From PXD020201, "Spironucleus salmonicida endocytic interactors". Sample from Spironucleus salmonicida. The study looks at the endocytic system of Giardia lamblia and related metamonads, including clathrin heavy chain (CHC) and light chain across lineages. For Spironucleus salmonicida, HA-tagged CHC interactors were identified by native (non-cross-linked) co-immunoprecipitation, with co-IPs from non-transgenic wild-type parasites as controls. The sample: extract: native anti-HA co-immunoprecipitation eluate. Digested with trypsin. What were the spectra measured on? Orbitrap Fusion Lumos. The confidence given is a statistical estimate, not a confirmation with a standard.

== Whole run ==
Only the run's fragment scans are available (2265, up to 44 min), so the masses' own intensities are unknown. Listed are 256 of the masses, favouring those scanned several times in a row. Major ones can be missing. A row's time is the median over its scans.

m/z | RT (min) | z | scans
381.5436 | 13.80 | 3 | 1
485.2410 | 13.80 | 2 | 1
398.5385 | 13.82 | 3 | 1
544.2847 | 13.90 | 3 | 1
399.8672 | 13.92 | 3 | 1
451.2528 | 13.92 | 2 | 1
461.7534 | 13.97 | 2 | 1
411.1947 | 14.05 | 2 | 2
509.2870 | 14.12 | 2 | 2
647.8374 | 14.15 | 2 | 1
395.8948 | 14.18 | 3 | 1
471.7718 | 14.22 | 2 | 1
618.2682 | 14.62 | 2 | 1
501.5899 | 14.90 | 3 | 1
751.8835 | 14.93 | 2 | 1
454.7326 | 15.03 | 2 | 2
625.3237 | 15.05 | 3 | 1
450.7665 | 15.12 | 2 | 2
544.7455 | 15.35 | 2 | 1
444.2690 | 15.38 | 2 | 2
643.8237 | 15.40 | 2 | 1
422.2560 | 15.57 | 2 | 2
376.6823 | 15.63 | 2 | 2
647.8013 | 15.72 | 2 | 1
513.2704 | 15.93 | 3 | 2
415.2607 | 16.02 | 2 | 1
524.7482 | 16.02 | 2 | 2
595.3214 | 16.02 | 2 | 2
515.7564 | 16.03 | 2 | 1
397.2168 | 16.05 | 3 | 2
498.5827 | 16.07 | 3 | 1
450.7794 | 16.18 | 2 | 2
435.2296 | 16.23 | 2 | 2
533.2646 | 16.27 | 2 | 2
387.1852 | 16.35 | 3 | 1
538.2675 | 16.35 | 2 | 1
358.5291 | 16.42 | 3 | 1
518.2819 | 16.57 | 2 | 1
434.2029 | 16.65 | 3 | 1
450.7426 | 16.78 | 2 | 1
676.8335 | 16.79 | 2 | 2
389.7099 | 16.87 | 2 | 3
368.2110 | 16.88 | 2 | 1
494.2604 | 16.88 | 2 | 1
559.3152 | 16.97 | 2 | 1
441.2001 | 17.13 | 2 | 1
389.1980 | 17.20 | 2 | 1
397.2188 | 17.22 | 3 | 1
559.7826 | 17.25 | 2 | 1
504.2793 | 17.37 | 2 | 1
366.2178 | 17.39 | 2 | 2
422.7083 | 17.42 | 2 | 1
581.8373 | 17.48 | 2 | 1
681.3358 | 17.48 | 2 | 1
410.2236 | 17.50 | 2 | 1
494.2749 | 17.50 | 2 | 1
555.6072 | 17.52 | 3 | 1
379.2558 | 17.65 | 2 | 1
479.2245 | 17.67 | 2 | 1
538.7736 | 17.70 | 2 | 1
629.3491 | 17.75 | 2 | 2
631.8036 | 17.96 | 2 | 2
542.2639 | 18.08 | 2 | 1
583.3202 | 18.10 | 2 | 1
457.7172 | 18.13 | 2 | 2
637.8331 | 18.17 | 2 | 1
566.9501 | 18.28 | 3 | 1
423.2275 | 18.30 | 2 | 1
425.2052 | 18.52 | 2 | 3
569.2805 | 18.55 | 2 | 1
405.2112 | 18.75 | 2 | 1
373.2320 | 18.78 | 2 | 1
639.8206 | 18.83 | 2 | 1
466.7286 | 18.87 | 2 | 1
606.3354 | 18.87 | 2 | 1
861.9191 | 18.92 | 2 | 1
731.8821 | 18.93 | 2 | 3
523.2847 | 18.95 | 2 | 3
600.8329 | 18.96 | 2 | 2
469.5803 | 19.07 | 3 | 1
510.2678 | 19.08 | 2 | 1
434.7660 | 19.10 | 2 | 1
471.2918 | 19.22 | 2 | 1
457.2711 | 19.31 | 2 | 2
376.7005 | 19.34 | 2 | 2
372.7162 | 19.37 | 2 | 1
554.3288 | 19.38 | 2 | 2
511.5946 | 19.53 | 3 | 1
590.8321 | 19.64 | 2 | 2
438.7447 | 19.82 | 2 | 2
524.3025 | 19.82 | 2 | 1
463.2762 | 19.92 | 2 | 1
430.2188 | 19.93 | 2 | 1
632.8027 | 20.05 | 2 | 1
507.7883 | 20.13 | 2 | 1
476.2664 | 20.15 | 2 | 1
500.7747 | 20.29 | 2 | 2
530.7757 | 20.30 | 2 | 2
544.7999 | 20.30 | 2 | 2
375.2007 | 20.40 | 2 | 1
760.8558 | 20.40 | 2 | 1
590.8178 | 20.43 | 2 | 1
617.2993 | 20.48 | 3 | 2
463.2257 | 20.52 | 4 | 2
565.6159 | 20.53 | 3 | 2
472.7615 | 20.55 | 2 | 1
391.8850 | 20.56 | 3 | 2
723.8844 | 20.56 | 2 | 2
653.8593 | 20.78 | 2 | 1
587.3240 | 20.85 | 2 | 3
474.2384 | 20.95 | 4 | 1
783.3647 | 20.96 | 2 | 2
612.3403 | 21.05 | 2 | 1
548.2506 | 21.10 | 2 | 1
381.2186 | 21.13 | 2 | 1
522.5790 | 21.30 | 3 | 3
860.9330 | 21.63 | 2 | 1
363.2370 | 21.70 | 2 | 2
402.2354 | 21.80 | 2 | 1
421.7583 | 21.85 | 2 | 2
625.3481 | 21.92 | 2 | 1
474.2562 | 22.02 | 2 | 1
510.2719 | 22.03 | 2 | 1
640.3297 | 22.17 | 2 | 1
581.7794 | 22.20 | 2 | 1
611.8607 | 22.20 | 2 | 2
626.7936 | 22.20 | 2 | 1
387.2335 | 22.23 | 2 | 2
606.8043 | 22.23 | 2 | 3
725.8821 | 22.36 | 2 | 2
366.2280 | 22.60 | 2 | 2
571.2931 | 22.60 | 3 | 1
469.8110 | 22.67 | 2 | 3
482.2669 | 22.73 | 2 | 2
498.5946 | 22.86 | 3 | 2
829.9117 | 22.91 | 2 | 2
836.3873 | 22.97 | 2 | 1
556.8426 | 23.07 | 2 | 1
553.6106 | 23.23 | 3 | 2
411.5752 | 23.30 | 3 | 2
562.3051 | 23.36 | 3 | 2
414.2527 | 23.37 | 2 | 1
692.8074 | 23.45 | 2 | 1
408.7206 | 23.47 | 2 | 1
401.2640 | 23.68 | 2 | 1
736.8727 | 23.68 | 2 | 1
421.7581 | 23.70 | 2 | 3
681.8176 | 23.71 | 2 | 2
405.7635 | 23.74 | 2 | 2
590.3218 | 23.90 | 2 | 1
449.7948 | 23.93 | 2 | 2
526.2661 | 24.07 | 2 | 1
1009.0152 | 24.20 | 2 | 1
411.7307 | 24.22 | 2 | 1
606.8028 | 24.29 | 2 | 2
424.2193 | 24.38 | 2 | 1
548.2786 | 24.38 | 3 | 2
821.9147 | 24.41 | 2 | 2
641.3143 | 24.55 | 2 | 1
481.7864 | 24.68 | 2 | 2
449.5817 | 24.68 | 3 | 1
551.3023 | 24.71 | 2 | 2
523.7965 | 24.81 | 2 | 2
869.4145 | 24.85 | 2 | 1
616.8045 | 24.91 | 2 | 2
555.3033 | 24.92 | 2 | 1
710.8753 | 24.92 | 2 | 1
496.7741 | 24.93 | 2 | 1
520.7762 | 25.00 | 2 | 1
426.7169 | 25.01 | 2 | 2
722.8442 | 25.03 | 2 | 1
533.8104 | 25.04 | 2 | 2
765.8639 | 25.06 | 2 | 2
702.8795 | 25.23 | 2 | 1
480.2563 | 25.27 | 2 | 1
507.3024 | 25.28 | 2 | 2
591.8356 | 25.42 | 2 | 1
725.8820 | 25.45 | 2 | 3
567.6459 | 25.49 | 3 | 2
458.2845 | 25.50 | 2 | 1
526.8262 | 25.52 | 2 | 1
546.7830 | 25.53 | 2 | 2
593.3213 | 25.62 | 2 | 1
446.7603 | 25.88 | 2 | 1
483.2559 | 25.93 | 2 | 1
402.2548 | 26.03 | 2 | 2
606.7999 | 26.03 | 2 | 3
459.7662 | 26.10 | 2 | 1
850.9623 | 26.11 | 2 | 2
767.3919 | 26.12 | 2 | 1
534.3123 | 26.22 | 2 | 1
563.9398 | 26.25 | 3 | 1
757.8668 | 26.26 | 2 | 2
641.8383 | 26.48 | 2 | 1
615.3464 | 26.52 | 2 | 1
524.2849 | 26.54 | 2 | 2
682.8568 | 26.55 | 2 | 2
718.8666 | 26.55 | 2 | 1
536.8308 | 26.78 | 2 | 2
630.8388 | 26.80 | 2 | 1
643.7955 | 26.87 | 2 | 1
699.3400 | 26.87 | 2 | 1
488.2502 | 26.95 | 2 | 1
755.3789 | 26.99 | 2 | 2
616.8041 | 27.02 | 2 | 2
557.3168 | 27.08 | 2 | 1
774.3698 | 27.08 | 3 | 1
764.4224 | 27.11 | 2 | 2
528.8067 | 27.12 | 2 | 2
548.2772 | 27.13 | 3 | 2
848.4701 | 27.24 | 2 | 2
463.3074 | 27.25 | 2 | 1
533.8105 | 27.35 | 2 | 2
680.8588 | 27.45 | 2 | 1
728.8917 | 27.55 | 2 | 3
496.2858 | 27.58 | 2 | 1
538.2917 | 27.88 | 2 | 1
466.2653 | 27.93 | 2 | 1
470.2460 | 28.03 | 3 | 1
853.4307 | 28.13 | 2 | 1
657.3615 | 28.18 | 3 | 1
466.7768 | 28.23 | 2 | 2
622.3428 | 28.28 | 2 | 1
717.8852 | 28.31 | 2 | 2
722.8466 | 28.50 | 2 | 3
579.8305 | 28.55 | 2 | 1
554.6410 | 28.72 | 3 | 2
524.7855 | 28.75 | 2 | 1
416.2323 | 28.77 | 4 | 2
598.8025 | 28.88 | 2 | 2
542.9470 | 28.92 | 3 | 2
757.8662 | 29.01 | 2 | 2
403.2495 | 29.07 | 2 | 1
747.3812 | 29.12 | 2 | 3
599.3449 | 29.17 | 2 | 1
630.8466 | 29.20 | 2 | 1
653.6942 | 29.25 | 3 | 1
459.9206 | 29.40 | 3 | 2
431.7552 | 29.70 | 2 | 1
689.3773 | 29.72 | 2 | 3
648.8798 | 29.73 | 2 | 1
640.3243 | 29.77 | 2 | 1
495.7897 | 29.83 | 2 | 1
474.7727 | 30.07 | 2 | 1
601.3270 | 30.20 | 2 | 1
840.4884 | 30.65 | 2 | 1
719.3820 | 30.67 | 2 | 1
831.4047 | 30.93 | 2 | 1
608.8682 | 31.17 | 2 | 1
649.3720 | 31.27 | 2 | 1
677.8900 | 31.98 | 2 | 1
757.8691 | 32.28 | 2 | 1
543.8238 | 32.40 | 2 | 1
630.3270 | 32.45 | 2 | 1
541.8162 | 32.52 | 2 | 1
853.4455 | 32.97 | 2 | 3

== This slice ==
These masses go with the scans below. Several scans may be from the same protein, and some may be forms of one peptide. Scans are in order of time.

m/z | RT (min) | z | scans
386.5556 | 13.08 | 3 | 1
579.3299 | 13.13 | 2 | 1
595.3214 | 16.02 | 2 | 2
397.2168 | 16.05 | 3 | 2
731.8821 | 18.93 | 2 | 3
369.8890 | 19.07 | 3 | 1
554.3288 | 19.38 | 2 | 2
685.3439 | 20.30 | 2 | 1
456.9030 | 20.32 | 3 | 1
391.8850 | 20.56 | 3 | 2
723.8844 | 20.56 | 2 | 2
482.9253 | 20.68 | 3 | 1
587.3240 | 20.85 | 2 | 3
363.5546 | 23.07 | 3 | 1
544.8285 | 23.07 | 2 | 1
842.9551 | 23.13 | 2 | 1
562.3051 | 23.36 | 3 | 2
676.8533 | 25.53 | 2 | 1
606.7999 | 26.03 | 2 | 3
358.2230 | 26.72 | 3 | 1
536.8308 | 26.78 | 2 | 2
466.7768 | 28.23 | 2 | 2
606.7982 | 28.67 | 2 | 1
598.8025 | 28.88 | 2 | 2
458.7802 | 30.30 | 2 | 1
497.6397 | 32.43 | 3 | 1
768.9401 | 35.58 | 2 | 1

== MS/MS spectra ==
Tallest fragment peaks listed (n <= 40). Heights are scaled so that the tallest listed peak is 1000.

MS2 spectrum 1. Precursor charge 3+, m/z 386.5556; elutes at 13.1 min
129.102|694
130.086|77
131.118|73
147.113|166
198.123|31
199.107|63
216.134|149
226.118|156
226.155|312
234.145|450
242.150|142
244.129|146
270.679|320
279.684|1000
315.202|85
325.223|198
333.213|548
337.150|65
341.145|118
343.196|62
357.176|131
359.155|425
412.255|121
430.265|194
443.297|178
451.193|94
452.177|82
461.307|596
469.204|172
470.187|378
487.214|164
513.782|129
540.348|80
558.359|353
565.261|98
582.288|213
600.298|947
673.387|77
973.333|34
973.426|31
Call: IQDKDPKVSK
Chance of being right: 0.99
Protein: Clathrin heavy chain (SS50377_14164, V6LQ88)
What each peak is: y5++ 279.684 | b5+ 600.298 | y1-H2O+ 129.102 | y4+ 461.307 | y3+ 333.213 | y2+ 234.145 | DKD internal 359.155 | y5+ 558.359 | y5-H2O++ 270.679 | PK internal 226.155 | b5-H2O+ 582.288 | PKV internal 325.223 | y4-H2O+ 443.297 | y1+ 147.113 | QDKD internal 487.214 | y2-H2O+ 216.134 | DK internal 244.129 | b2+ 242.150 | b3+ 357.176 | y9-H2O++ 513.782 | PKVS internal 412.255 | y3-H2O+ 315.202 | y5-H2O+ 540.348 | y1-NH3+ 130.086 | y6+ 673.387

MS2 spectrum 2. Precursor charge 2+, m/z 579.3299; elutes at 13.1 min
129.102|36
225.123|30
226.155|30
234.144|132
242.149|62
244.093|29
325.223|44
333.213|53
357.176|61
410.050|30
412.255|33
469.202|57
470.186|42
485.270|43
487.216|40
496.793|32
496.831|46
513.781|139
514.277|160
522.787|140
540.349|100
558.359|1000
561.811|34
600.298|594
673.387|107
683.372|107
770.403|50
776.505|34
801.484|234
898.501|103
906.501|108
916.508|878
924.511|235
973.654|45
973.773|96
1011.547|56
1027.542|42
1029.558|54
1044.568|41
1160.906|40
Same neutral mass as scan 1, in a different charge state and at about the same time. Recurring here: that scan's b2+, b3+, b5+, y2+, y3+, y5+ and y6+.
Call: IQDKDPKVSK
Chance of being right: 0.99
Protein: Clathrin heavy chain (SS50377_14164, V6LQ88)
What each peak is: y5+ 558.359 | y8+ 916.508 | b5+ 600.298 | b8+ 924.511 | y7+ 801.484 | y9-NH3++ 514.277 | y9++ 522.787 | y9-H2O++ 513.781 | y2+ 234.144 | b8-H2O+ 906.501 | y6+ 673.387 | y8-H2O+ 898.501 | y5-H2O+ 540.349 | b2+ 242.149 | b3+ 357.176 | b9+ 1011.547 | y3+ 333.213 | PKV internal 325.223 | b4+ 485.270 | y9-NH3+ 1027.542 | y9+ 1044.568 | QDKD internal 487.216 | y1-H2O+ 129.102 | PKVS internal 412.255 | b2-NH3+ 225.123 | PK internal 226.155 | QD internal 244.093

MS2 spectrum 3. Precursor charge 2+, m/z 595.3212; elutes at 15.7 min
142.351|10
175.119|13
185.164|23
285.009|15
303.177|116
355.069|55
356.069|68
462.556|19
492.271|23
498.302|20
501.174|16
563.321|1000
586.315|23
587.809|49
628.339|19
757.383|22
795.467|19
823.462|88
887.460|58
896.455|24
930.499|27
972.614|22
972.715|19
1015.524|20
Call: IVREM[+15.9949]LEQR
Chance of being right: 0.90
Protein: Clathrin heavy chain (SS50377_14164, V6LQ88)
What each peak is: parent-CH4SO++ 563.321 | y2+ 303.177 | b7-CH4SO+ 823.462 | b7+ 887.460 | parent-H2O++ 586.315 | a2+ 185.164 | y6-CH4SO+ 757.383 | b8+ 1015.524 | b4+ 498.302 | y5-CH4SO+ 628.339 | y1+ 175.119

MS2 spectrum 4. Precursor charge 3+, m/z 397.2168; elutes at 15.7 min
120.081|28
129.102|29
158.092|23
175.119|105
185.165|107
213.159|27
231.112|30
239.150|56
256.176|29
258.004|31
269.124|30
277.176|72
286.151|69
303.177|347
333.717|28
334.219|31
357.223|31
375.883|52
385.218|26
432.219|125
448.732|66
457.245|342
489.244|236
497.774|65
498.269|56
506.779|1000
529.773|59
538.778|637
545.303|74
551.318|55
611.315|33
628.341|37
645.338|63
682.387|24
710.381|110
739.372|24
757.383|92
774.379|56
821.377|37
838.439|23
Call: IVREM[+15.9949]LEQR
Chance of being right: 0.99
Protein: Clathrin heavy chain (SS50377_14164, V6LQ88)
What each peak is: y8-CH4SO++ 506.779 | y8++ 538.778 | y2+ 303.177 | y7-CH4SO++ 457.245 | y7++ 489.244 | y3+ 432.219 | a2+ 185.165 | y1+ 175.119 | y6-CH4SO+ 757.383 | y4+ 545.303 | y2-NH3+ 286.151 | b5+ 645.338 | y8-H2O++ 529.773 | parent-CH4SO+++ 375.883 | y6+ 821.377 | y5-CH4SO+ 628.341 | VR internal 256.176 | b2+ 213.159 | VRE internal 385.218 | y1-NH3+ 158.092

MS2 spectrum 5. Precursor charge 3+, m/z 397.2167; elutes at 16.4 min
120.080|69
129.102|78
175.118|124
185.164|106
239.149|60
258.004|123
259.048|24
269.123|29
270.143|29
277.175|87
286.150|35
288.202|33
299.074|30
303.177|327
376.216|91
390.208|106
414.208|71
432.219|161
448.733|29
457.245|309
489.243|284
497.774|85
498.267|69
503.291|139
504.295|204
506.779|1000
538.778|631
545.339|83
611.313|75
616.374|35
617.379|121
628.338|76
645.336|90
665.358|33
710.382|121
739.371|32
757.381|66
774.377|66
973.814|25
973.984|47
Same precursor as scan 4. Recurring here: scan 4's b5+, y1+, y2+, y3+, y7++ and y8++.
Call: IVREM[+15.9949]LEQR
Chance of being right: 0.99
Protein: Clathrin heavy chain (SS50377_14164, V6LQ88)
What each peak is: y8-CH4SO++ 506.779 | y8++ 538.778 | y2+ 303.177 | y7-CH4SO++ 457.245 | y7++ 489.243 | y3+ 432.219 | y1+ 175.118 | a2+ 185.164 | b5+ 645.336 | y5-CH4SO+ 628.338 | y3-H2O+ 414.208 | y6-CH4SO+ 757.381 | y2-NH3+ 286.150

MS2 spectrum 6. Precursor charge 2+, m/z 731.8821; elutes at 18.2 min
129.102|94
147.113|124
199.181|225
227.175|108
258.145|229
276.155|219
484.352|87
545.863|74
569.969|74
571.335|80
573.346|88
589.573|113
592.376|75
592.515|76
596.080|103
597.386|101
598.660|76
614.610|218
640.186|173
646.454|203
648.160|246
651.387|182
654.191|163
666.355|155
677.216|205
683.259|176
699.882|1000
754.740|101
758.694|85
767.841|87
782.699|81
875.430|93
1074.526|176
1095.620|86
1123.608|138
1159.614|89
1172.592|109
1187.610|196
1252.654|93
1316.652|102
Call: ILM[+15.9949]ETRDQAIEK
Chance of being right: 0.90
Protein: Clathrin heavy chain (SS50377_14164, V6LQ88)
What each peak is: parent-CH4SO++ 699.882 | y2-H2O+ 258.145 | a2+ 199.181 | y2+ 276.155 | b10+ 1187.610 | b9+ 1074.526 | b10-CH4SO+ 1123.608 | y1+ 147.113 | y10-CH4SO+ 1172.592 | b2+ 227.175 | b11+ 1316.652 | y1-H2O+ 129.102 | b7+ 875.430 | b11-CH4SO+ 1252.654 | a10+ 1159.614

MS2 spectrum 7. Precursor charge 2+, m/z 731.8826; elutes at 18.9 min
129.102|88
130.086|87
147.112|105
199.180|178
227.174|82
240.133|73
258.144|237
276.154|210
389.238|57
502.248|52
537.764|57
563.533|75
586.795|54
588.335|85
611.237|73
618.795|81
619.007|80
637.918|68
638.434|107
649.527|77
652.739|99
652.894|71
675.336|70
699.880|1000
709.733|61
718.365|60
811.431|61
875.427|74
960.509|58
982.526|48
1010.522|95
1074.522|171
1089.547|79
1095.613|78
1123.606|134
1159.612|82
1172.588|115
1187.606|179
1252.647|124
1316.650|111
The same precursor as scan 6. The peaks in common include scan 6's b2+, b7+, b9+, b10+, b11+, y1+ and y2+.
Call: ILM[+15.9949]ETRDQAIEK
Chance of being right: 0.99
Protein: Clathrin heavy chain (SS50377_14164, V6LQ88)
What each peak is: parent-CH4SO++ 699.880 | y2-H2O+ 258.144 | y2+ 276.154 | b10+ 1187.606 | a2+ 199.180 | b9+ 1074.522 | b10-CH4SO+ 1123.606 | b11-CH4SO+ 1252.647 | y10-CH4SO+ 1172.588 | b11+ 1316.650 | y1+ 147.112 | b9-CH4SO+ 1010.522 | y1-H2O+ 129.102 | y1-NH3+ 130.086 | y5+ 588.335 | a10+ 1159.612 | b2+ 227.174 | y10++ 618.795 | y9+ 1089.547 | b7+ 875.427 | y11++ 675.336 | b7-CH4SO+ 811.431 | y8+ 960.509 | y3+ 389.238 | b9++ 537.764 | y10-CH4SO++ 586.795 | b8++ 502.248

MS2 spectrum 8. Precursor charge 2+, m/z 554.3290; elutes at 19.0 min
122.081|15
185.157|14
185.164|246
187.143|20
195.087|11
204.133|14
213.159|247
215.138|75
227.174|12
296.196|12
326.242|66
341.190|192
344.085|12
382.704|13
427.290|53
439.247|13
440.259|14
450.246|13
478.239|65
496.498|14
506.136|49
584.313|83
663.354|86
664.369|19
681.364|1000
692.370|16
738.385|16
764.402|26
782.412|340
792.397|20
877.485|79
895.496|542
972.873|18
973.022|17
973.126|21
Call: VILTPGSVHGK
Chance of being right: 0.99
Protein: Clathrin heavy chain (SS50377_14164, V6LQ88)
What each peak is: y7+ 681.364 | y9+ 895.496 | y8+ 782.412 | b2+ 213.159 | a2+ 185.164 | y3+ 341.190 | y7-H2O+ 663.354 | y6+ 584.313 | y9-H2O+ 877.485 | LT internal 215.138 | b3+ 326.242 | PGSVH internal 478.239 | b4+ 427.290 | y8-H2O+ 764.402 | LT-CO internal 187.143 | y4+ 440.259 | y2+ 204.133 | y9-H2O++ 439.247 | y8-H2O++ 382.704 | IL internal 227.174 | HG internal 195.087

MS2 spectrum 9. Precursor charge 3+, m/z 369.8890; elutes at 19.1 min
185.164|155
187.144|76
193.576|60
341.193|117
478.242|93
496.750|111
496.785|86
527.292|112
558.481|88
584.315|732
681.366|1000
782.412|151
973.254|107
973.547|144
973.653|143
The same neutral mass as scan 8, in a different charge state and at about the same time. Recurring here: scan 8's y3+, y6+, y7+ and y8+.
Call: VILTPGSVHGK
Chance of being right: 0.99
Protein: Clathrin heavy chain (SS50377_14164, V6LQ88)
What each peak is: y7+ 681.366 | y6+ 584.315 | a2+ 185.164 | y8+ 782.412 | y3+ 341.193 | y5+ 527.292 | PGSVH internal 478.242

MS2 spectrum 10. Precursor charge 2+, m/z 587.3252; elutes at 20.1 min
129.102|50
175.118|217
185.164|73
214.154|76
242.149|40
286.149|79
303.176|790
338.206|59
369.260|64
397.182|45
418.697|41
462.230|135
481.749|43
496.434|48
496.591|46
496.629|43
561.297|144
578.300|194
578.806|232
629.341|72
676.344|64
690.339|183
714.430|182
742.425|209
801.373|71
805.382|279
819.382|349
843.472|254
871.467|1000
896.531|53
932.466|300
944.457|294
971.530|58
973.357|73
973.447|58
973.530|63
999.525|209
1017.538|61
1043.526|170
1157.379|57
Against scan 3, this peptide measures about 15.99 Da lighter. The peaks in common include scan 3's y1+ and y2+. Moved by the same mass: that scan's b7+ to 871.467, b8+ to 999.525.
Call: IVREMLEQR
Chance of being right: 0.99
Protein: Clathrin heavy chain (SS50377_14164, V6LQ88)
What each peak is: b7+ 871.467 | y2+ 303.176 | y7-NH3+ 944.457 | y6+ 805.382 | a7+ 843.472 | parent-NH3++ 578.806 | y1+ 175.118 | b8+ 999.525 | b6+ 742.425 | a6+ 714.430 | y8-NH3+ 1043.526 | y2-NH3+ 286.149 | a2+ 185.164 | b5+ 629.341 | y5+ 676.344 | b3+ 369.260 | a8+ 971.530

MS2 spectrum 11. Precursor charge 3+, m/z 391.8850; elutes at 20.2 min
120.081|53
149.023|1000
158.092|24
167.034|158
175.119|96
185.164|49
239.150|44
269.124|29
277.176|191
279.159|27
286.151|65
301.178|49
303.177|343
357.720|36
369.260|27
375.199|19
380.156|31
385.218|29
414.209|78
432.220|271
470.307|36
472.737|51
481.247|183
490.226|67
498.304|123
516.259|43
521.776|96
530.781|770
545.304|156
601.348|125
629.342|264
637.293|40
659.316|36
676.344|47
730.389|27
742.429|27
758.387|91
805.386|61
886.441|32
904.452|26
The same neutral mass as scan 10, in a different charge state and at about the same time. Shared peaks include scan 10's b3+, b5+, b6+, y1+, y2+, y5+ and y6+.
Call: IVREMLEQR
Chance of being right: 0.99
Protein: Clathrin heavy chain (SS50377_14164, V6LQ88)
What each peak is: y8++ 530.781 | y2+ 303.177 | y3+ 432.220 | b5+ 629.342 | y7++ 481.247 | y4+ 545.304 | a5+ 601.348 | b4+ 498.304 | y8-H2O++ 521.776 | y1+ 175.119 | y3-H2O+ 414.209 | y2-NH3+ 286.151 | y6+ 805.386 | y7-NH3++ 472.737 | a2+ 185.164 | y5+ 676.344 | VREM internal 516.259 | y5-NH3+ 659.316 | a4+ 470.307 | VRE internal 385.218 | b6+ 742.429 | b3+ 369.260 | y1-NH3+ 158.092

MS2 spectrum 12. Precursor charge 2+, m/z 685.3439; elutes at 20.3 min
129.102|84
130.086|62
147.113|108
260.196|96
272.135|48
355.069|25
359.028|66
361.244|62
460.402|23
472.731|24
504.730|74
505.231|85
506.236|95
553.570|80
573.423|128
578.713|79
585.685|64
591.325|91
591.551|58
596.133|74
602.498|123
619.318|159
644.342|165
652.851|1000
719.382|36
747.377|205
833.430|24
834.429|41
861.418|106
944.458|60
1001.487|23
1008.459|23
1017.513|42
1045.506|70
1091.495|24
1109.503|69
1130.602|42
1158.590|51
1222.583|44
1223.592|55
Call: RDSFIQNM[+15.9949]TLK via the M+1 peak
Chance of being right: 0.99
Protein: Clathrin heavy chain (SS50377_14164, V6LQ88)
What each peak is: parent-CH4SO++ 652.851 | b6+ 747.377 | b5+ 619.318 | y1+ 147.113 | b7+ 861.418 | y2+ 260.196 | b4+ 506.236 | a5+ 591.325 | b8++ iso1 505.231 | y1-H2O+ 129.102 | b8++ 504.730 | b9-CH4SO+ 1045.506 | b9+ 1109.503 | y3+ 361.244 | y1-NH3+ 130.086 | b8-CH4SO+ 944.458 | b10+ iso1 1223.592 | b10-CH4SO+ 1158.590 | b2+ 272.135 | b10+ 1222.583 | a7+ iso1 834.429 | a6+ 719.382 | a7+ 833.430 | b9-H2O+ 1091.495 | b8+ 1008.459

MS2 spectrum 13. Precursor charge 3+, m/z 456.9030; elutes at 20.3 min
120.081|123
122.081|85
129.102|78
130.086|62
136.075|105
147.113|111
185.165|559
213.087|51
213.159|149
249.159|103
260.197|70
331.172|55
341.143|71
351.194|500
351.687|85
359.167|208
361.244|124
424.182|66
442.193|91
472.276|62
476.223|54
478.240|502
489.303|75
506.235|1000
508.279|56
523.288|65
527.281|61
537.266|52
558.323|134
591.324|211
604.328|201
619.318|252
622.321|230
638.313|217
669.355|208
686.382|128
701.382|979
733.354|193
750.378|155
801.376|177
Call: RDSFIQNM[+15.9949]TLK
Chance of being right: 0.99
Protein: Clathrin heavy chain (SS50377_14164, V6LQ88)
What each peak is: b4+ 506.235 | a4+ 478.240 | b5+ 619.318 | y5+ 622.321 | a5+ 591.324 | b3+ 359.167 | y6-NH3+ 733.354 | y6+ 750.378 | y5-CH4SO+ 558.323 | y6-CH4SO+ 686.382 | y3+ 361.244 | Imm-F 120.081 | y1+ 147.113 | y1-H2O+ 129.102 | y2+ 260.197 | y1-NH3+ 130.086 | y4+ 508.279 | a3+ 331.172

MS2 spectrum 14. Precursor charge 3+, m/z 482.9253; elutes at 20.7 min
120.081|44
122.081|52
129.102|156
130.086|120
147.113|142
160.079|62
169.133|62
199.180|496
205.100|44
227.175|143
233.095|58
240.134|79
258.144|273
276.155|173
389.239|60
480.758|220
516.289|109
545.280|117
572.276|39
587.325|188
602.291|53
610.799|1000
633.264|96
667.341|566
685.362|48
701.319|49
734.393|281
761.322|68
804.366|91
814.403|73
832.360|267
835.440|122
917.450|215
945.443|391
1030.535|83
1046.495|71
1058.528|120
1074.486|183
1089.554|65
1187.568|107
Relative to scan 6, this peptide measures about 16.00 Da lighter. Recurring here: that scan's b2+, y1+ and y2+. Shifted by that mass: that scan's b9+ to 1058.528.
Call: ILMETRDQAIEK
Chance of being right: 0.99
Protein: Clathrin heavy chain (SS50377_14164, V6LQ88)
What each peak is: y10++ 610.799 | y11++ 667.341 | a2+ 199.180 | y2-H2O+ 258.144 | y8++ 480.758 | y2+ 276.155 | y1-H2O+ 129.102 | b2+ 227.175 | y1+ 147.113 | y1-NH3+ 130.086 | b9+ 1058.528 | y9++ 545.280 | a9+ 1030.535 | y9+ 1089.554 | y3+ 389.239 | y10-NH3++ 602.291

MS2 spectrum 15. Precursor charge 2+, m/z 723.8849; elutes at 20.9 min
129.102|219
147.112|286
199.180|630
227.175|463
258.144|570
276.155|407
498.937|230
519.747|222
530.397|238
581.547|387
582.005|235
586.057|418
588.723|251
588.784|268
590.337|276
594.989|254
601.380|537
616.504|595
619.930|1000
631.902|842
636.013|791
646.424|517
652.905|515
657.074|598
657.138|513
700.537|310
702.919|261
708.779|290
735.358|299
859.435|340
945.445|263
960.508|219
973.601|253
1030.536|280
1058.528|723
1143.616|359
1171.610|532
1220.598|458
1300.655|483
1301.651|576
Same neutral mass as scan 14, at another charge and at about the same time. The peaks in common include that scan's b2+, b9+, y1+ and y2+.
Call: ILMETRDQAIEK
Chance of being right: 0.99
Protein: Clathrin heavy chain (SS50377_14164, V6LQ88)
What each peak is: b9+ 1058.528 | a2+ 199.180 | b11+ iso1 1301.651 | y2-H2O+ 258.144 | b10+ 1171.610 | b11+ 1300.655 | b2+ 227.175 | y10+ 1220.598 | y2+ 276.155 | a10+ 1143.616 | b7+ 859.435 | y1+ 147.112 | a9+ 1030.536 | y1-H2O+ 129.102 | y8+ 960.508

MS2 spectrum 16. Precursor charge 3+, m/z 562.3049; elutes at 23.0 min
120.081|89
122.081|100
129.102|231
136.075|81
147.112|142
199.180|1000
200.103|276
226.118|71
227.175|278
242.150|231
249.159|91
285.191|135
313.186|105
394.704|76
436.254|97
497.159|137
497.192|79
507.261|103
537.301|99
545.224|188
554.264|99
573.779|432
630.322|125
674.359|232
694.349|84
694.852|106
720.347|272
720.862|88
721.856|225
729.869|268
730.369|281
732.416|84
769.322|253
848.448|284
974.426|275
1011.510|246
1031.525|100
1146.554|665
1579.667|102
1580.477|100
Call: LIAGAIDQQTHTAFAK
Chance of being right: 0.99
Protein: Clathrin heavy chain (SS50377_14164, V6LQ88)
What each peak is: a2+ 199.180 | y10+ 1146.554 | y10++ 573.779 | y14++ iso1 730.369 | b2+ 227.175 | AGA internal 200.103 | y14++ 729.869 | y6+ 674.359 | IAG internal 242.150 | y1-H2O+ 129.102 | y1+ 147.112 | y11++ 630.322 | y13++ iso1 694.852 | IAGA internal 313.186 | y9-H2O++ 507.261 | y9+ 1031.525 | y5+ 537.301 | y4+ 436.254 | Imm-F 120.081 | y14-H2O++ 720.862 | y13++ 694.349

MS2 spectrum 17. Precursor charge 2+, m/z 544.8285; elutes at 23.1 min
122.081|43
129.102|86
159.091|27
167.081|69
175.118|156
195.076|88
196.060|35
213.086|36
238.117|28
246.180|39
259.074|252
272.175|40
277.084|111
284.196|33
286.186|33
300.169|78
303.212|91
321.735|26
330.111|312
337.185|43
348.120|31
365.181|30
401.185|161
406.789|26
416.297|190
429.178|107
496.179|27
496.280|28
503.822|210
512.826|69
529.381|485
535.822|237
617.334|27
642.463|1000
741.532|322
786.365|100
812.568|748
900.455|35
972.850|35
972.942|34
Call: EM[+15.9949]AVLLLKR
Chance of being right: 0.99
Protein: Clathrin heavy chain (SS50377_14164, V6LQ88)
What each peak is: y5+ 642.463 | y7+ 812.568 | y4+ 529.381 | y6+ 741.532 | b3-H2O+ 330.111 | b2-H2O+ 259.074 | parent-H2O++ 535.822 | y3+ 416.297 | y1+ 175.118 | b2+ 277.084 | b4-H2O+ 429.178 | y2+ 303.212 | parent-CH4SO++ 512.826 | b2-CH4SO+ 213.086 | y2-NH3+ 286.186 | AVL internal 284.196 | b3+ 348.120 | y7++ 406.789 | y5++ 321.735

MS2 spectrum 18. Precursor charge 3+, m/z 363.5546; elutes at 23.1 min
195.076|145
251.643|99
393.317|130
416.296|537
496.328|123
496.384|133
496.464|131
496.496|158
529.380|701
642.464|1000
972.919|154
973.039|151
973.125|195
Same neutral mass as scan 17, at another charge and at about the same time. The peaks in common include that scan's y3+, y4+ and y5+.
Call: EM[+15.9949]AVLLLKR
Chance of being right: 0.90
Protein: Clathrin heavy chain (SS50377_14164, V6LQ88)
What each peak is: y5+ 642.464 | y4+ 529.380 | y3+ 416.296

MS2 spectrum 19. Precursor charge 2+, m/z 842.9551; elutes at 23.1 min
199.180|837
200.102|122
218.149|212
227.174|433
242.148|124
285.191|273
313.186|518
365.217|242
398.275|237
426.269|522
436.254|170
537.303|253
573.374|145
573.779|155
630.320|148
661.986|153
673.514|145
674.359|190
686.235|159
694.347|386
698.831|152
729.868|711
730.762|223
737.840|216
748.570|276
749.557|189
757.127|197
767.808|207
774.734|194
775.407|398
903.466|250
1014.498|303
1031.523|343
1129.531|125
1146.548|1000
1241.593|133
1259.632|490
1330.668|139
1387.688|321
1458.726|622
The same neutral mass as scan 16, at another charge and at about the same time. Shared peaks include scan 16's y5+, y6+, y9+, y10+, y10++, y11++, y13++ and y14++.
Call: LIAGAIDQQTHTAFAK
Chance of being right: 0.99
Protein: Clathrin heavy chain (SS50377_14164, V6LQ88)
What each peak is: y10+ 1146.548 | a2+ 199.180 | y14++ 729.868 | y14+ 1458.726 | b5+ 426.269 | IAGA internal 313.186 | y11+ 1259.632 | b2+ 227.174 | y7+ 775.407 | y13++ 694.347 | y9+ 1031.523 | y13+ 1387.688 | y9-NH3+ 1014.498 | y5+ 537.303 | y8+ 903.466 | y3+ 365.217 | a5+ 398.275 | y2+ 218.149 | y6+ 674.359 | y4+ 436.254 | y10++ 573.779 | y11++ 630.320 | y12+ 1330.668 | y10-NH3+ 1129.531 | IAG internal 242.148 | AGA internal 200.102

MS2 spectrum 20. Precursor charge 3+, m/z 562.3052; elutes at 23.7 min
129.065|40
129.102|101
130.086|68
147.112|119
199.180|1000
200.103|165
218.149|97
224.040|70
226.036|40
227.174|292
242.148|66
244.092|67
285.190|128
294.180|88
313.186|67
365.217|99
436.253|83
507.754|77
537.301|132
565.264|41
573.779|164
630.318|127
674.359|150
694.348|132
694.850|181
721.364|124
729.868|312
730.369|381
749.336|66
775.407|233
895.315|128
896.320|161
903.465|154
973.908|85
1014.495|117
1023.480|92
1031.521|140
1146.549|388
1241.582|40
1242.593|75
The same precursor as scan 16. Shared peaks include that scan's y5+, y6+, y9+, y10+, y10++, y11++, y13++ and y14++.
Call: LIAGAIDQQTHTAFAK
Chance of being right: 0.99
Protein: Clathrin heavy chain (SS50377_14164, V6LQ88)
What each peak is: a2+ 199.180 | y10+ 1146.549 | y14++ iso1 730.369 | y14++ 729.868 | b2+ 227.174 | y7+ 775.407 | y13++ iso1 694.850 | AGA internal 200.103 | y10++ 573.779 | y8+ 903.465 | y6+ 674.359 | y9+ 1031.521 | y5+ 537.301 | y13++ 694.348 | y11++ 630.318 | y1+ 147.112 | y9-NH3+ 1014.495 | y1-H2O+ 129.102 | y3+ 365.217 | y2+ 218.149 | y4+ 436.253 | y9-NH3++ 507.754 | y1-NH3+ 130.086 | DQ internal 244.092 | IAGA internal 313.186 | IAG internal 242.148 | y10-NH3++ 565.264 | AG internal 129.065

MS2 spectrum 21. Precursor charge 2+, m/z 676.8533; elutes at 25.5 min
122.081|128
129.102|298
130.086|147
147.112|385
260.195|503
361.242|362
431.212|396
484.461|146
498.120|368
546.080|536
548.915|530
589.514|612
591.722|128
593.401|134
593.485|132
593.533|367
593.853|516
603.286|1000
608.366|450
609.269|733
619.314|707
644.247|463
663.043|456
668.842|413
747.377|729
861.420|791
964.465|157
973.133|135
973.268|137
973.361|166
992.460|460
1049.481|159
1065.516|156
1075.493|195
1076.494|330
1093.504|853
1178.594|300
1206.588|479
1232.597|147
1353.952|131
Relative to scan 13, the neutral mass is about 16.00 Da lighter. Recurring here: that scan's b5+, y1+, y2+ and y3+.
Call: RDSFIQNMTLK
Chance of being right: 0.99
Protein: Clathrin heavy chain (SS50377_14164, V6LQ88)
What each peak is: b9+ 1093.504 | b7+ 861.420 | b6+ 747.377 | b5+ 619.314 | y2+ 260.195 | b10+ 1206.588 | b8+ 992.460 | b7++ 431.212 | y1+ 147.112 | y3+ 361.242 | a10+ 1178.594 | y1-H2O+ 129.102 | b9-H2O+ 1075.493 | a8+ 964.465 | a9+ 1065.516 | y1-NH3+ 130.086

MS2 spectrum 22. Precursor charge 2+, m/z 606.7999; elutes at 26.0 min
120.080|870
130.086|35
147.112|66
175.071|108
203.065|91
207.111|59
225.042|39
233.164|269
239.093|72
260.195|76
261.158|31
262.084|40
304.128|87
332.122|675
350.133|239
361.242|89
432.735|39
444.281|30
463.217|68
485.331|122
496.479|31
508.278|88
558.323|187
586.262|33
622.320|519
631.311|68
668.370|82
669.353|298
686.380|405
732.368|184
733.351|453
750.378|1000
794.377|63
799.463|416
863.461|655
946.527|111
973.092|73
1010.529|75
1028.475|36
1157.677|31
Relative to scan 13, this peptide measures about 156.10 Da lighter. Recurring here: scan 13's y1+, y2+, y3+, y4+, y5+ and y6+. Moved by the same mass: that scan's b3+ to 203.065 (b2+ here), b4+ to 350.133 (b3+ here), b5+ to 463.217 (b4+ here).
Call: DSFIQNM[+15.9949]TLK
Chance of being right: 0.99
Protein: Clathrin heavy chain (SS50377_14164, V6LQ88)
What each peak is: y6+ 750.378 | Imm-F 120.080 | b3-H2O+ 332.122 | y7+ 863.461 | y5+ 622.320 | y6-NH3+ 733.351 | y7-CH4SO+ 799.463 | y6-CH4SO+ 686.380 | FI-CO internal 233.164 | b3+ 350.133 | y5-CH4SO+ 558.323 | y6-H2O+ 732.368 | y8-CH4SO+ 946.527 | a2+ 175.071 | b2+ 203.065 | y3+ 361.242 | y4+ 508.278 | y2+ 260.195 | y8+ 1010.529 | b4+ 463.217 | y1+ 147.112 | NM[+15.9949] internal 262.084 | y1-NH3+ 130.086 | FI internal 261.158 | y4-CH4SO+ 444.281

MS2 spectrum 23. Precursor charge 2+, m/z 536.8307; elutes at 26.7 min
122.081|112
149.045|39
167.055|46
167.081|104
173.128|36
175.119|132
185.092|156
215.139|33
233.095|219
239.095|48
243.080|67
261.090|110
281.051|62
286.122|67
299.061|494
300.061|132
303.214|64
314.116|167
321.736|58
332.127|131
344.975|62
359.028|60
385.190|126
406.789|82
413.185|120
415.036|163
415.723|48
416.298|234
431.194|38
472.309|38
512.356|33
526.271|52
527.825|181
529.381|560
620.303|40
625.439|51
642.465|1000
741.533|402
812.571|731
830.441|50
Relative to scan 18, the neutral mass is about 16.00 Da lighter. The peaks in common include that scan's y3+, y4+ and y5+.
Call: EMAVLLLKR
Chance of being right: 0.99
Protein: Clathrin heavy chain (SS50377_14164, V6LQ88)
What each peak is: y5+ 642.465 | y7+ 812.571 | y4+ 529.381 | y6+ 741.533 | y3+ 416.298 | a2+ 233.095 | parent-H2O++ 527.825 | b3-H2O+ 314.116 | y1+ 175.119 | b3+ 332.127 | b4-H2O+ 413.185 | b2+ 261.090 | y7++ 406.789 | b2-H2O+ 243.080 | y2+ 303.214 | y5++ 321.736 | b5-H2O+ 526.271 | y5-NH3+ 625.439 | y8++ 472.309 | b4+ 431.194 | y4-NH3+ 512.356

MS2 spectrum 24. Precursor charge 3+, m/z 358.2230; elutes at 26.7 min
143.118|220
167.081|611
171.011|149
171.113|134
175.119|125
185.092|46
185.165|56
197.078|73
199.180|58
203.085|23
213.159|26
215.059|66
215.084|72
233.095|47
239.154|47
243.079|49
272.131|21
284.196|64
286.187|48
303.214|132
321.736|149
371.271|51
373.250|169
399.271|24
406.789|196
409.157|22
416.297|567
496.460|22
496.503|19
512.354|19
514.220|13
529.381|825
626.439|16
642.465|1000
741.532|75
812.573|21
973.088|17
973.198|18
Same neutral mass as scan 23, in a different charge state and at about the same time. Recurring here: that scan's y2+, y3+, y4+, y5+, y5++, y6+, y7+ and y7++.
Call: EMAVLLLKR
Chance of being right: 0.99
Protein: Clathrin heavy chain (SS50377_14164, V6LQ88)
What each peak is: y5+ 642.465 | y4+ 529.381 | y3+ 416.297 | AV-CO internal 143.118 | y7++ 406.789 | y5++ 321.736 | AV internal 171.113 | y2+ 303.214 | y1+ 175.119 | y6+ 741.532 | AVL internal 284.196 | VL-CO internal 185.165 | y6++ 371.271 | b2-H2O+ 243.079 | y2-NH3+ 286.187 | a2+ 233.095 | VL internal 213.159 | y3-NH3+ 399.271 | MA internal 203.085 | y7+ 812.573 | y4-NH3+ 512.354

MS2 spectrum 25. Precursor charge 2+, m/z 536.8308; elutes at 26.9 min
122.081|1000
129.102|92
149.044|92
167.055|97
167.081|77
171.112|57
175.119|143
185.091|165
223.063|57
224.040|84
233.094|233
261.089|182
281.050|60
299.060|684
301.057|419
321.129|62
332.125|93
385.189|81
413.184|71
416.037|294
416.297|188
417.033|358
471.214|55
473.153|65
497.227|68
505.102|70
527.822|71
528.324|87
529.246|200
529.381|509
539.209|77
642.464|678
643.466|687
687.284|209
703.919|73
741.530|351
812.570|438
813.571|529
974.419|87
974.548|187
The same neutral mass as scan 24, at another charge and at about the same time. Recurring here: scan 24's y1+, y3+, y4+, y5+, y6+ and y7+.
Call: EMAVLLLKR
Chance of being right: 0.99
Protein: Clathrin heavy chain (SS50377_14164, V6LQ88)
What each peak is: y5+ 642.464 | y4+ 529.381 | y7+ 812.570 | y6+ 741.530 | a2+ 233.094 | y3+ 416.297 | b2+ 261.089 | y1+ 175.119 | b3+ 332.125 | parent-H2O++ iso1 528.324 | parent-H2O++ 527.822 | b4-H2O+ 413.184

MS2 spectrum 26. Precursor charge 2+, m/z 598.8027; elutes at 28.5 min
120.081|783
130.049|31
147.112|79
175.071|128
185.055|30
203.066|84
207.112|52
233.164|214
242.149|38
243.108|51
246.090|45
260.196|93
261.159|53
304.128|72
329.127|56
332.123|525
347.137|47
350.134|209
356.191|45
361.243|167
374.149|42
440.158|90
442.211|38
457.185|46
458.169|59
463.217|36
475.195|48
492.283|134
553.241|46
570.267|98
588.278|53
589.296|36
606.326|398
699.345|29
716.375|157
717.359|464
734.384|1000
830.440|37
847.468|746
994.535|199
Relative to scan 22, this peptide measures about 15.99 Da lighter. The peaks in common include scan 22's b2+, b3+, b4+, y1+, y2+ and y3+. Shifted by that mass: that scan's y4+ to 492.283, y5+ to 606.326, y6+ to 734.384, y7+ to 847.468, y8+ to 994.535.
Call: DSFIQNMTLK
Chance of being right: 0.99
Protein: Clathrin heavy chain (SS50377_14164, V6LQ88)
What each peak is: y6+ 734.384 | Imm-F 120.081 | y7+ 847.468 | b3-H2O+ 332.123 | y6-NH3+ 717.359 | y5+ 606.326 | FI-CO internal 233.164 | b3+ 350.134 | y8+ 994.535 | y3+ 361.243 | y6-H2O+ 716.375 | y4+ 492.283 | a2+ 175.071 | y2+ 260.196 | b2+ 203.066 | y1+ 147.112 | NMT-H2O internal 329.127 | FI internal 261.159 | QN internal 243.108 | QNMT internal 475.195 | NMT internal 347.137 | NM internal 246.090 | IQN internal 356.191 | QNM internal 374.149 | IQ internal 242.149 | y7-NH3+ 830.440 | y5-NH3+ 589.296 | b4+ 463.217 | b2-H2O+ 185.055

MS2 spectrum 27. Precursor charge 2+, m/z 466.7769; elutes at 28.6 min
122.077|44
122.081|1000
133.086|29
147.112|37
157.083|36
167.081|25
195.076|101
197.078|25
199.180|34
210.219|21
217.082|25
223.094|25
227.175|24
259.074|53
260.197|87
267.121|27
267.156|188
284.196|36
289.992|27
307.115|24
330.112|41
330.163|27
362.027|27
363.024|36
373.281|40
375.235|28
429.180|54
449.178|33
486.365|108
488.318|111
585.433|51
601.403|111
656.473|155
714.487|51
Against scan 18, the neutral mass is about 156.10 Da lighter. Shifted by that mass: that scan's y3+ to 260.197 (y2+ here), y4+ to 373.281 (y3+ here), y5+ to 486.365 (y4+ here).
Call: EM[+15.9949]AVLLLK
Chance of being right: 0.99
Protein: Clathrin heavy chain (SS50377_14164, V6LQ88)
What each peak is: y6+ 656.473 | y4+ 486.365 | y2+ 260.197 | b4-H2O+ 429.180 | b2-H2O+ 259.074 | y5+ 585.433 | b3-H2O+ 330.112 | y3+ 373.281 | y1+ 147.112 | AVL internal 284.196

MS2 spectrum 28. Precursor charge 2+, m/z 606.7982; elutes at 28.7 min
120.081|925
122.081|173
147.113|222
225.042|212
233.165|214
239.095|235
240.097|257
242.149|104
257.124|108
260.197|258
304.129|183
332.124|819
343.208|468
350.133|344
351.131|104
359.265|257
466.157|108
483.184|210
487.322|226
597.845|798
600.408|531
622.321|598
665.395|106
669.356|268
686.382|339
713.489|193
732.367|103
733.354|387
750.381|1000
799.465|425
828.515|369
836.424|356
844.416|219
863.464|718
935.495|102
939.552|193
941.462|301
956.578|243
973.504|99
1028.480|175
Same precursor as scan 22, but 3 min later. Recurring here: scan 22's b3+, y1+, y2+, y5+, y6+ and y7+.
Call: DSFIQNM[+15.9949]TLK
Chance of being right: 0.99
Protein: Clathrin heavy chain (SS50377_14164, V6LQ88)
What each peak is: y6+ 750.381 | Imm-F 120.081 | b3-H2O+ 332.124 | y7+ 863.464 | y5+ 622.321 | y7-CH4SO+ 799.465 | y6-NH3+ 733.354 | b3+ 350.133 | y6-CH4SO+ 686.382 | y2+ 260.197 | y1+ 147.113 | IQ internal 242.149 | y6-H2O+ 732.367
Apparently also in the isolation window: QQQDLIQVLK, charge 2, m/z 606.85; its peaks: b2+ 257.124 | y3+ 359.265 | y4+ 487.322 | y5+ 600.408 | y6+ 713.489 | y7+ 828.515 | y8+ 956.578

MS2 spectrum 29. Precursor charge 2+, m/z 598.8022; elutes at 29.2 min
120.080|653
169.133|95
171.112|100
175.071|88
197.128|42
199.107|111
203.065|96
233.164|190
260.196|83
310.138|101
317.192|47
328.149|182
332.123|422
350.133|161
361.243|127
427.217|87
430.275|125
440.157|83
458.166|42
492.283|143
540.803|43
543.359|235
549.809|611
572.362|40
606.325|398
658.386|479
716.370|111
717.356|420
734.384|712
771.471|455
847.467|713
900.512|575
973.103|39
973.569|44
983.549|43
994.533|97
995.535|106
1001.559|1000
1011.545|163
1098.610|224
Same precursor as scan 26. Shared peaks include scan 26's b3+, y2+, y3+, y4+, y5+, y6+, y7+ and y8+.
Call: DSFIQNMTLK
Chance of being right: 0.99
Protein: Clathrin heavy chain (SS50377_14164, V6LQ88)
What each peak is: y7+ 847.467 | y6+ 734.384 | Imm-F 120.080 | b3-H2O+ 332.123 | y6-NH3+ 717.356 | y5+ 606.325 | b3+ 350.133 | y4+ 492.283 | y3+ 361.243 | y6-H2O+ 716.370 | y8+ iso1 995.535 | y8+ 994.533 | b2+ 203.065 | a2+ 175.071 | y2+ 260.196
Apparently also in the isolation window: VPTEIDLLAAR, charge 2, m/z 599.34; its peaks: b2+ 197.128 | y3+ 317.192 | b4+ 427.217 | y4+ 430.275 | y5+ 543.359 | y6+ 658.386 | y7+ 771.471 | y8+ 900.512 | y9+ 1001.559 | y10+ 1098.610

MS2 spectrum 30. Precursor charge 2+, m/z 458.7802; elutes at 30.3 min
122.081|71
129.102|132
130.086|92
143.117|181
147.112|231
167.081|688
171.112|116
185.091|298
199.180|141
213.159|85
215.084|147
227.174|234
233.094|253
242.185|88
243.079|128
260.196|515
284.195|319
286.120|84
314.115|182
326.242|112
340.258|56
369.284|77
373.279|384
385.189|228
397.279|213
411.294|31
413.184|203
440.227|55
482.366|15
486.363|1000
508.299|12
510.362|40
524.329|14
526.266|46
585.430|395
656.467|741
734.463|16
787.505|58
Relative to scan 27, the neutral mass is about 15.99 Da lighter. The peaks in common include scan 27's y1+, y2+, y3+, y4+, y5+ and y6+.
Call: EMAVLLLK
Chance of being right: 0.99
Protein: Clathrin heavy chain (SS50377_14164, V6LQ88)
What each peak is: y4+ 486.363 | y6+ 656.467 | y2+ 260.196 | y5+ 585.430 | y3+ 373.279 | AVL internal 284.195 | a2+ 233.094 | LL internal 227.174 | y1+ 147.112 | AVLL internal 397.279 | b4-H2O+ 413.184 | b3-H2O+ 314.115 | AV-CO internal 143.117 | LL-CO internal 199.180 | y1-H2O+ 129.102 | b2-H2O+ 243.079 | AV internal 171.112 | VLL internal 326.242 | y1-NH3+ 130.086 | y2-H2O+ 242.185 | VL internal 213.159 | y7+ 787.505 | LLL internal 340.258 | b5-H2O+ 526.266

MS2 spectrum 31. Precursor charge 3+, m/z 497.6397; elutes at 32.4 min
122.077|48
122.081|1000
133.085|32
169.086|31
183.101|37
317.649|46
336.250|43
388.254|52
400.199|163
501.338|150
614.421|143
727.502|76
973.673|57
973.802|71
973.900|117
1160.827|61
Call: NTALHNLLIIAAVK
Chance of being right: 0.90
Protein: Clathrin heavy chain (SS50377_14164, V6LQ88)
What each peak is: y5+ 501.338 | y6+ 614.421 | y7+ 727.502 | y4+ 388.254 | b6-NH3++ 317.649

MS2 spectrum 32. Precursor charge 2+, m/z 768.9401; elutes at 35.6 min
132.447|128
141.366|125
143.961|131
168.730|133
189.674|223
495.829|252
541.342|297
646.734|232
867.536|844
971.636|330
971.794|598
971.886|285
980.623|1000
Call: LDDNVIAAAIGPLVR
Chance of being right: 0.60
Protein: Clathrin heavy chain (SS50377_14164, V6LQ88), if the peptide is right
What each peak is: y10+ 980.623 | y9+ 867.536 | y5+ 541.342

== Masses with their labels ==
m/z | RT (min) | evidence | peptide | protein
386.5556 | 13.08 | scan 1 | IQDKDPKVSK | Clathrin heavy chain (V6LQ88)
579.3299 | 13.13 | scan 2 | IQDKDPKVSK | Clathrin heavy chain (V6LQ88)
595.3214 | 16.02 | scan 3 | IVREM[+15.9949]LEQR | Clathrin heavy chain (V6LQ88)
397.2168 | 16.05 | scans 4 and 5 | IVREM[+15.9949]LEQR | Clathrin heavy chain (V6LQ88)
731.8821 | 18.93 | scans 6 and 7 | ILM[+15.9949]ETRDQAIEK | Clathrin heavy chain (V6LQ88)
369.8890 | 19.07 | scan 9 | VILTPGSVHGK | Clathrin heavy chain (V6LQ88)
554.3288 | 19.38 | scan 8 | VILTPGSVHGK | Clathrin heavy chain (V6LQ88)
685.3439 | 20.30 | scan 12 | RDSFIQNM[+15.9949]TLK via the M+1 peak | Clathrin heavy chain (V6LQ88)
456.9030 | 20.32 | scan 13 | RDSFIQNM[+15.9949]TLK | Clathrin heavy chain (V6LQ88)
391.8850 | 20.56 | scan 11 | IVREMLEQR | Clathrin heavy chain (V6LQ88)
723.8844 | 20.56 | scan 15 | ILMETRDQAIEK | Clathrin heavy chain (V6LQ88)
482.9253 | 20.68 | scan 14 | ILMETRDQAIEK | Clathrin heavy chain (V6LQ88)
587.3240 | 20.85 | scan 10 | IVREMLEQR | Clathrin heavy chain (V6LQ88)
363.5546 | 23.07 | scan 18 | EM[+15.9949]AVLLLKR | Clathrin heavy chain (V6LQ88)
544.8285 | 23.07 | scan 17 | EM[+15.9949]AVLLLKR | Clathrin heavy chain (V6LQ88)
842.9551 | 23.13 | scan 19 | LIAGAIDQQTHTAFAK | Clathrin heavy chain (V6LQ88)
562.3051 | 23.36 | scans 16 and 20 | LIAGAIDQQTHTAFAK | Clathrin heavy chain (V6LQ88)
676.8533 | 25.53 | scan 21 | RDSFIQNMTLK | Clathrin heavy chain (V6LQ88)
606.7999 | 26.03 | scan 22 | DSFIQNM[+15.9949]TLK | Clathrin heavy chain (V6LQ88)
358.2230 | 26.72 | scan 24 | EMAVLLLKR | Clathrin heavy chain (V6LQ88)
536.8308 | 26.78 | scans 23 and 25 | EMAVLLLKR | Clathrin heavy chain (V6LQ88)
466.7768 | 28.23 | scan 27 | EM[+15.9949]AVLLLK | Clathrin heavy chain (V6LQ88)
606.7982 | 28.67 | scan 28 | DSFIQNM[+15.9949]TLK | Clathrin heavy chain (V6LQ88)
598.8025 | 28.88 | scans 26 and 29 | DSFIQNMTLK | Clathrin heavy chain (V6LQ88)
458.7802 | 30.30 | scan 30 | EMAVLLLK | Clathrin heavy chain (V6LQ88)
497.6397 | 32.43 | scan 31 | NTALHNLLIIAAVK | Clathrin heavy chain (V6LQ88)
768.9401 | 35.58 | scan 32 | LDDNVIAAAIGPLVR (uncertain) | Clathrin heavy chain (V6LQ88), if the peptide is right

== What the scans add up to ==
- Scans 1, 2, 3, 4, 5, 6, 7, 8, 9, 10, 11, 12, 13, 14, 15, 16, 17, 18, 19, 20, 21, 22, 23, 24, 25, 26, 27, 28, 29, 30 and 31: 10 peptides of Clathrin heavy chain (SS50377_14164, V6LQ88). These scans cover residues 940-976, 1001-1011, 1047-1055, 1122-1131 and 1140-1164 of its 1865 residues. Scan 32 may belong here too.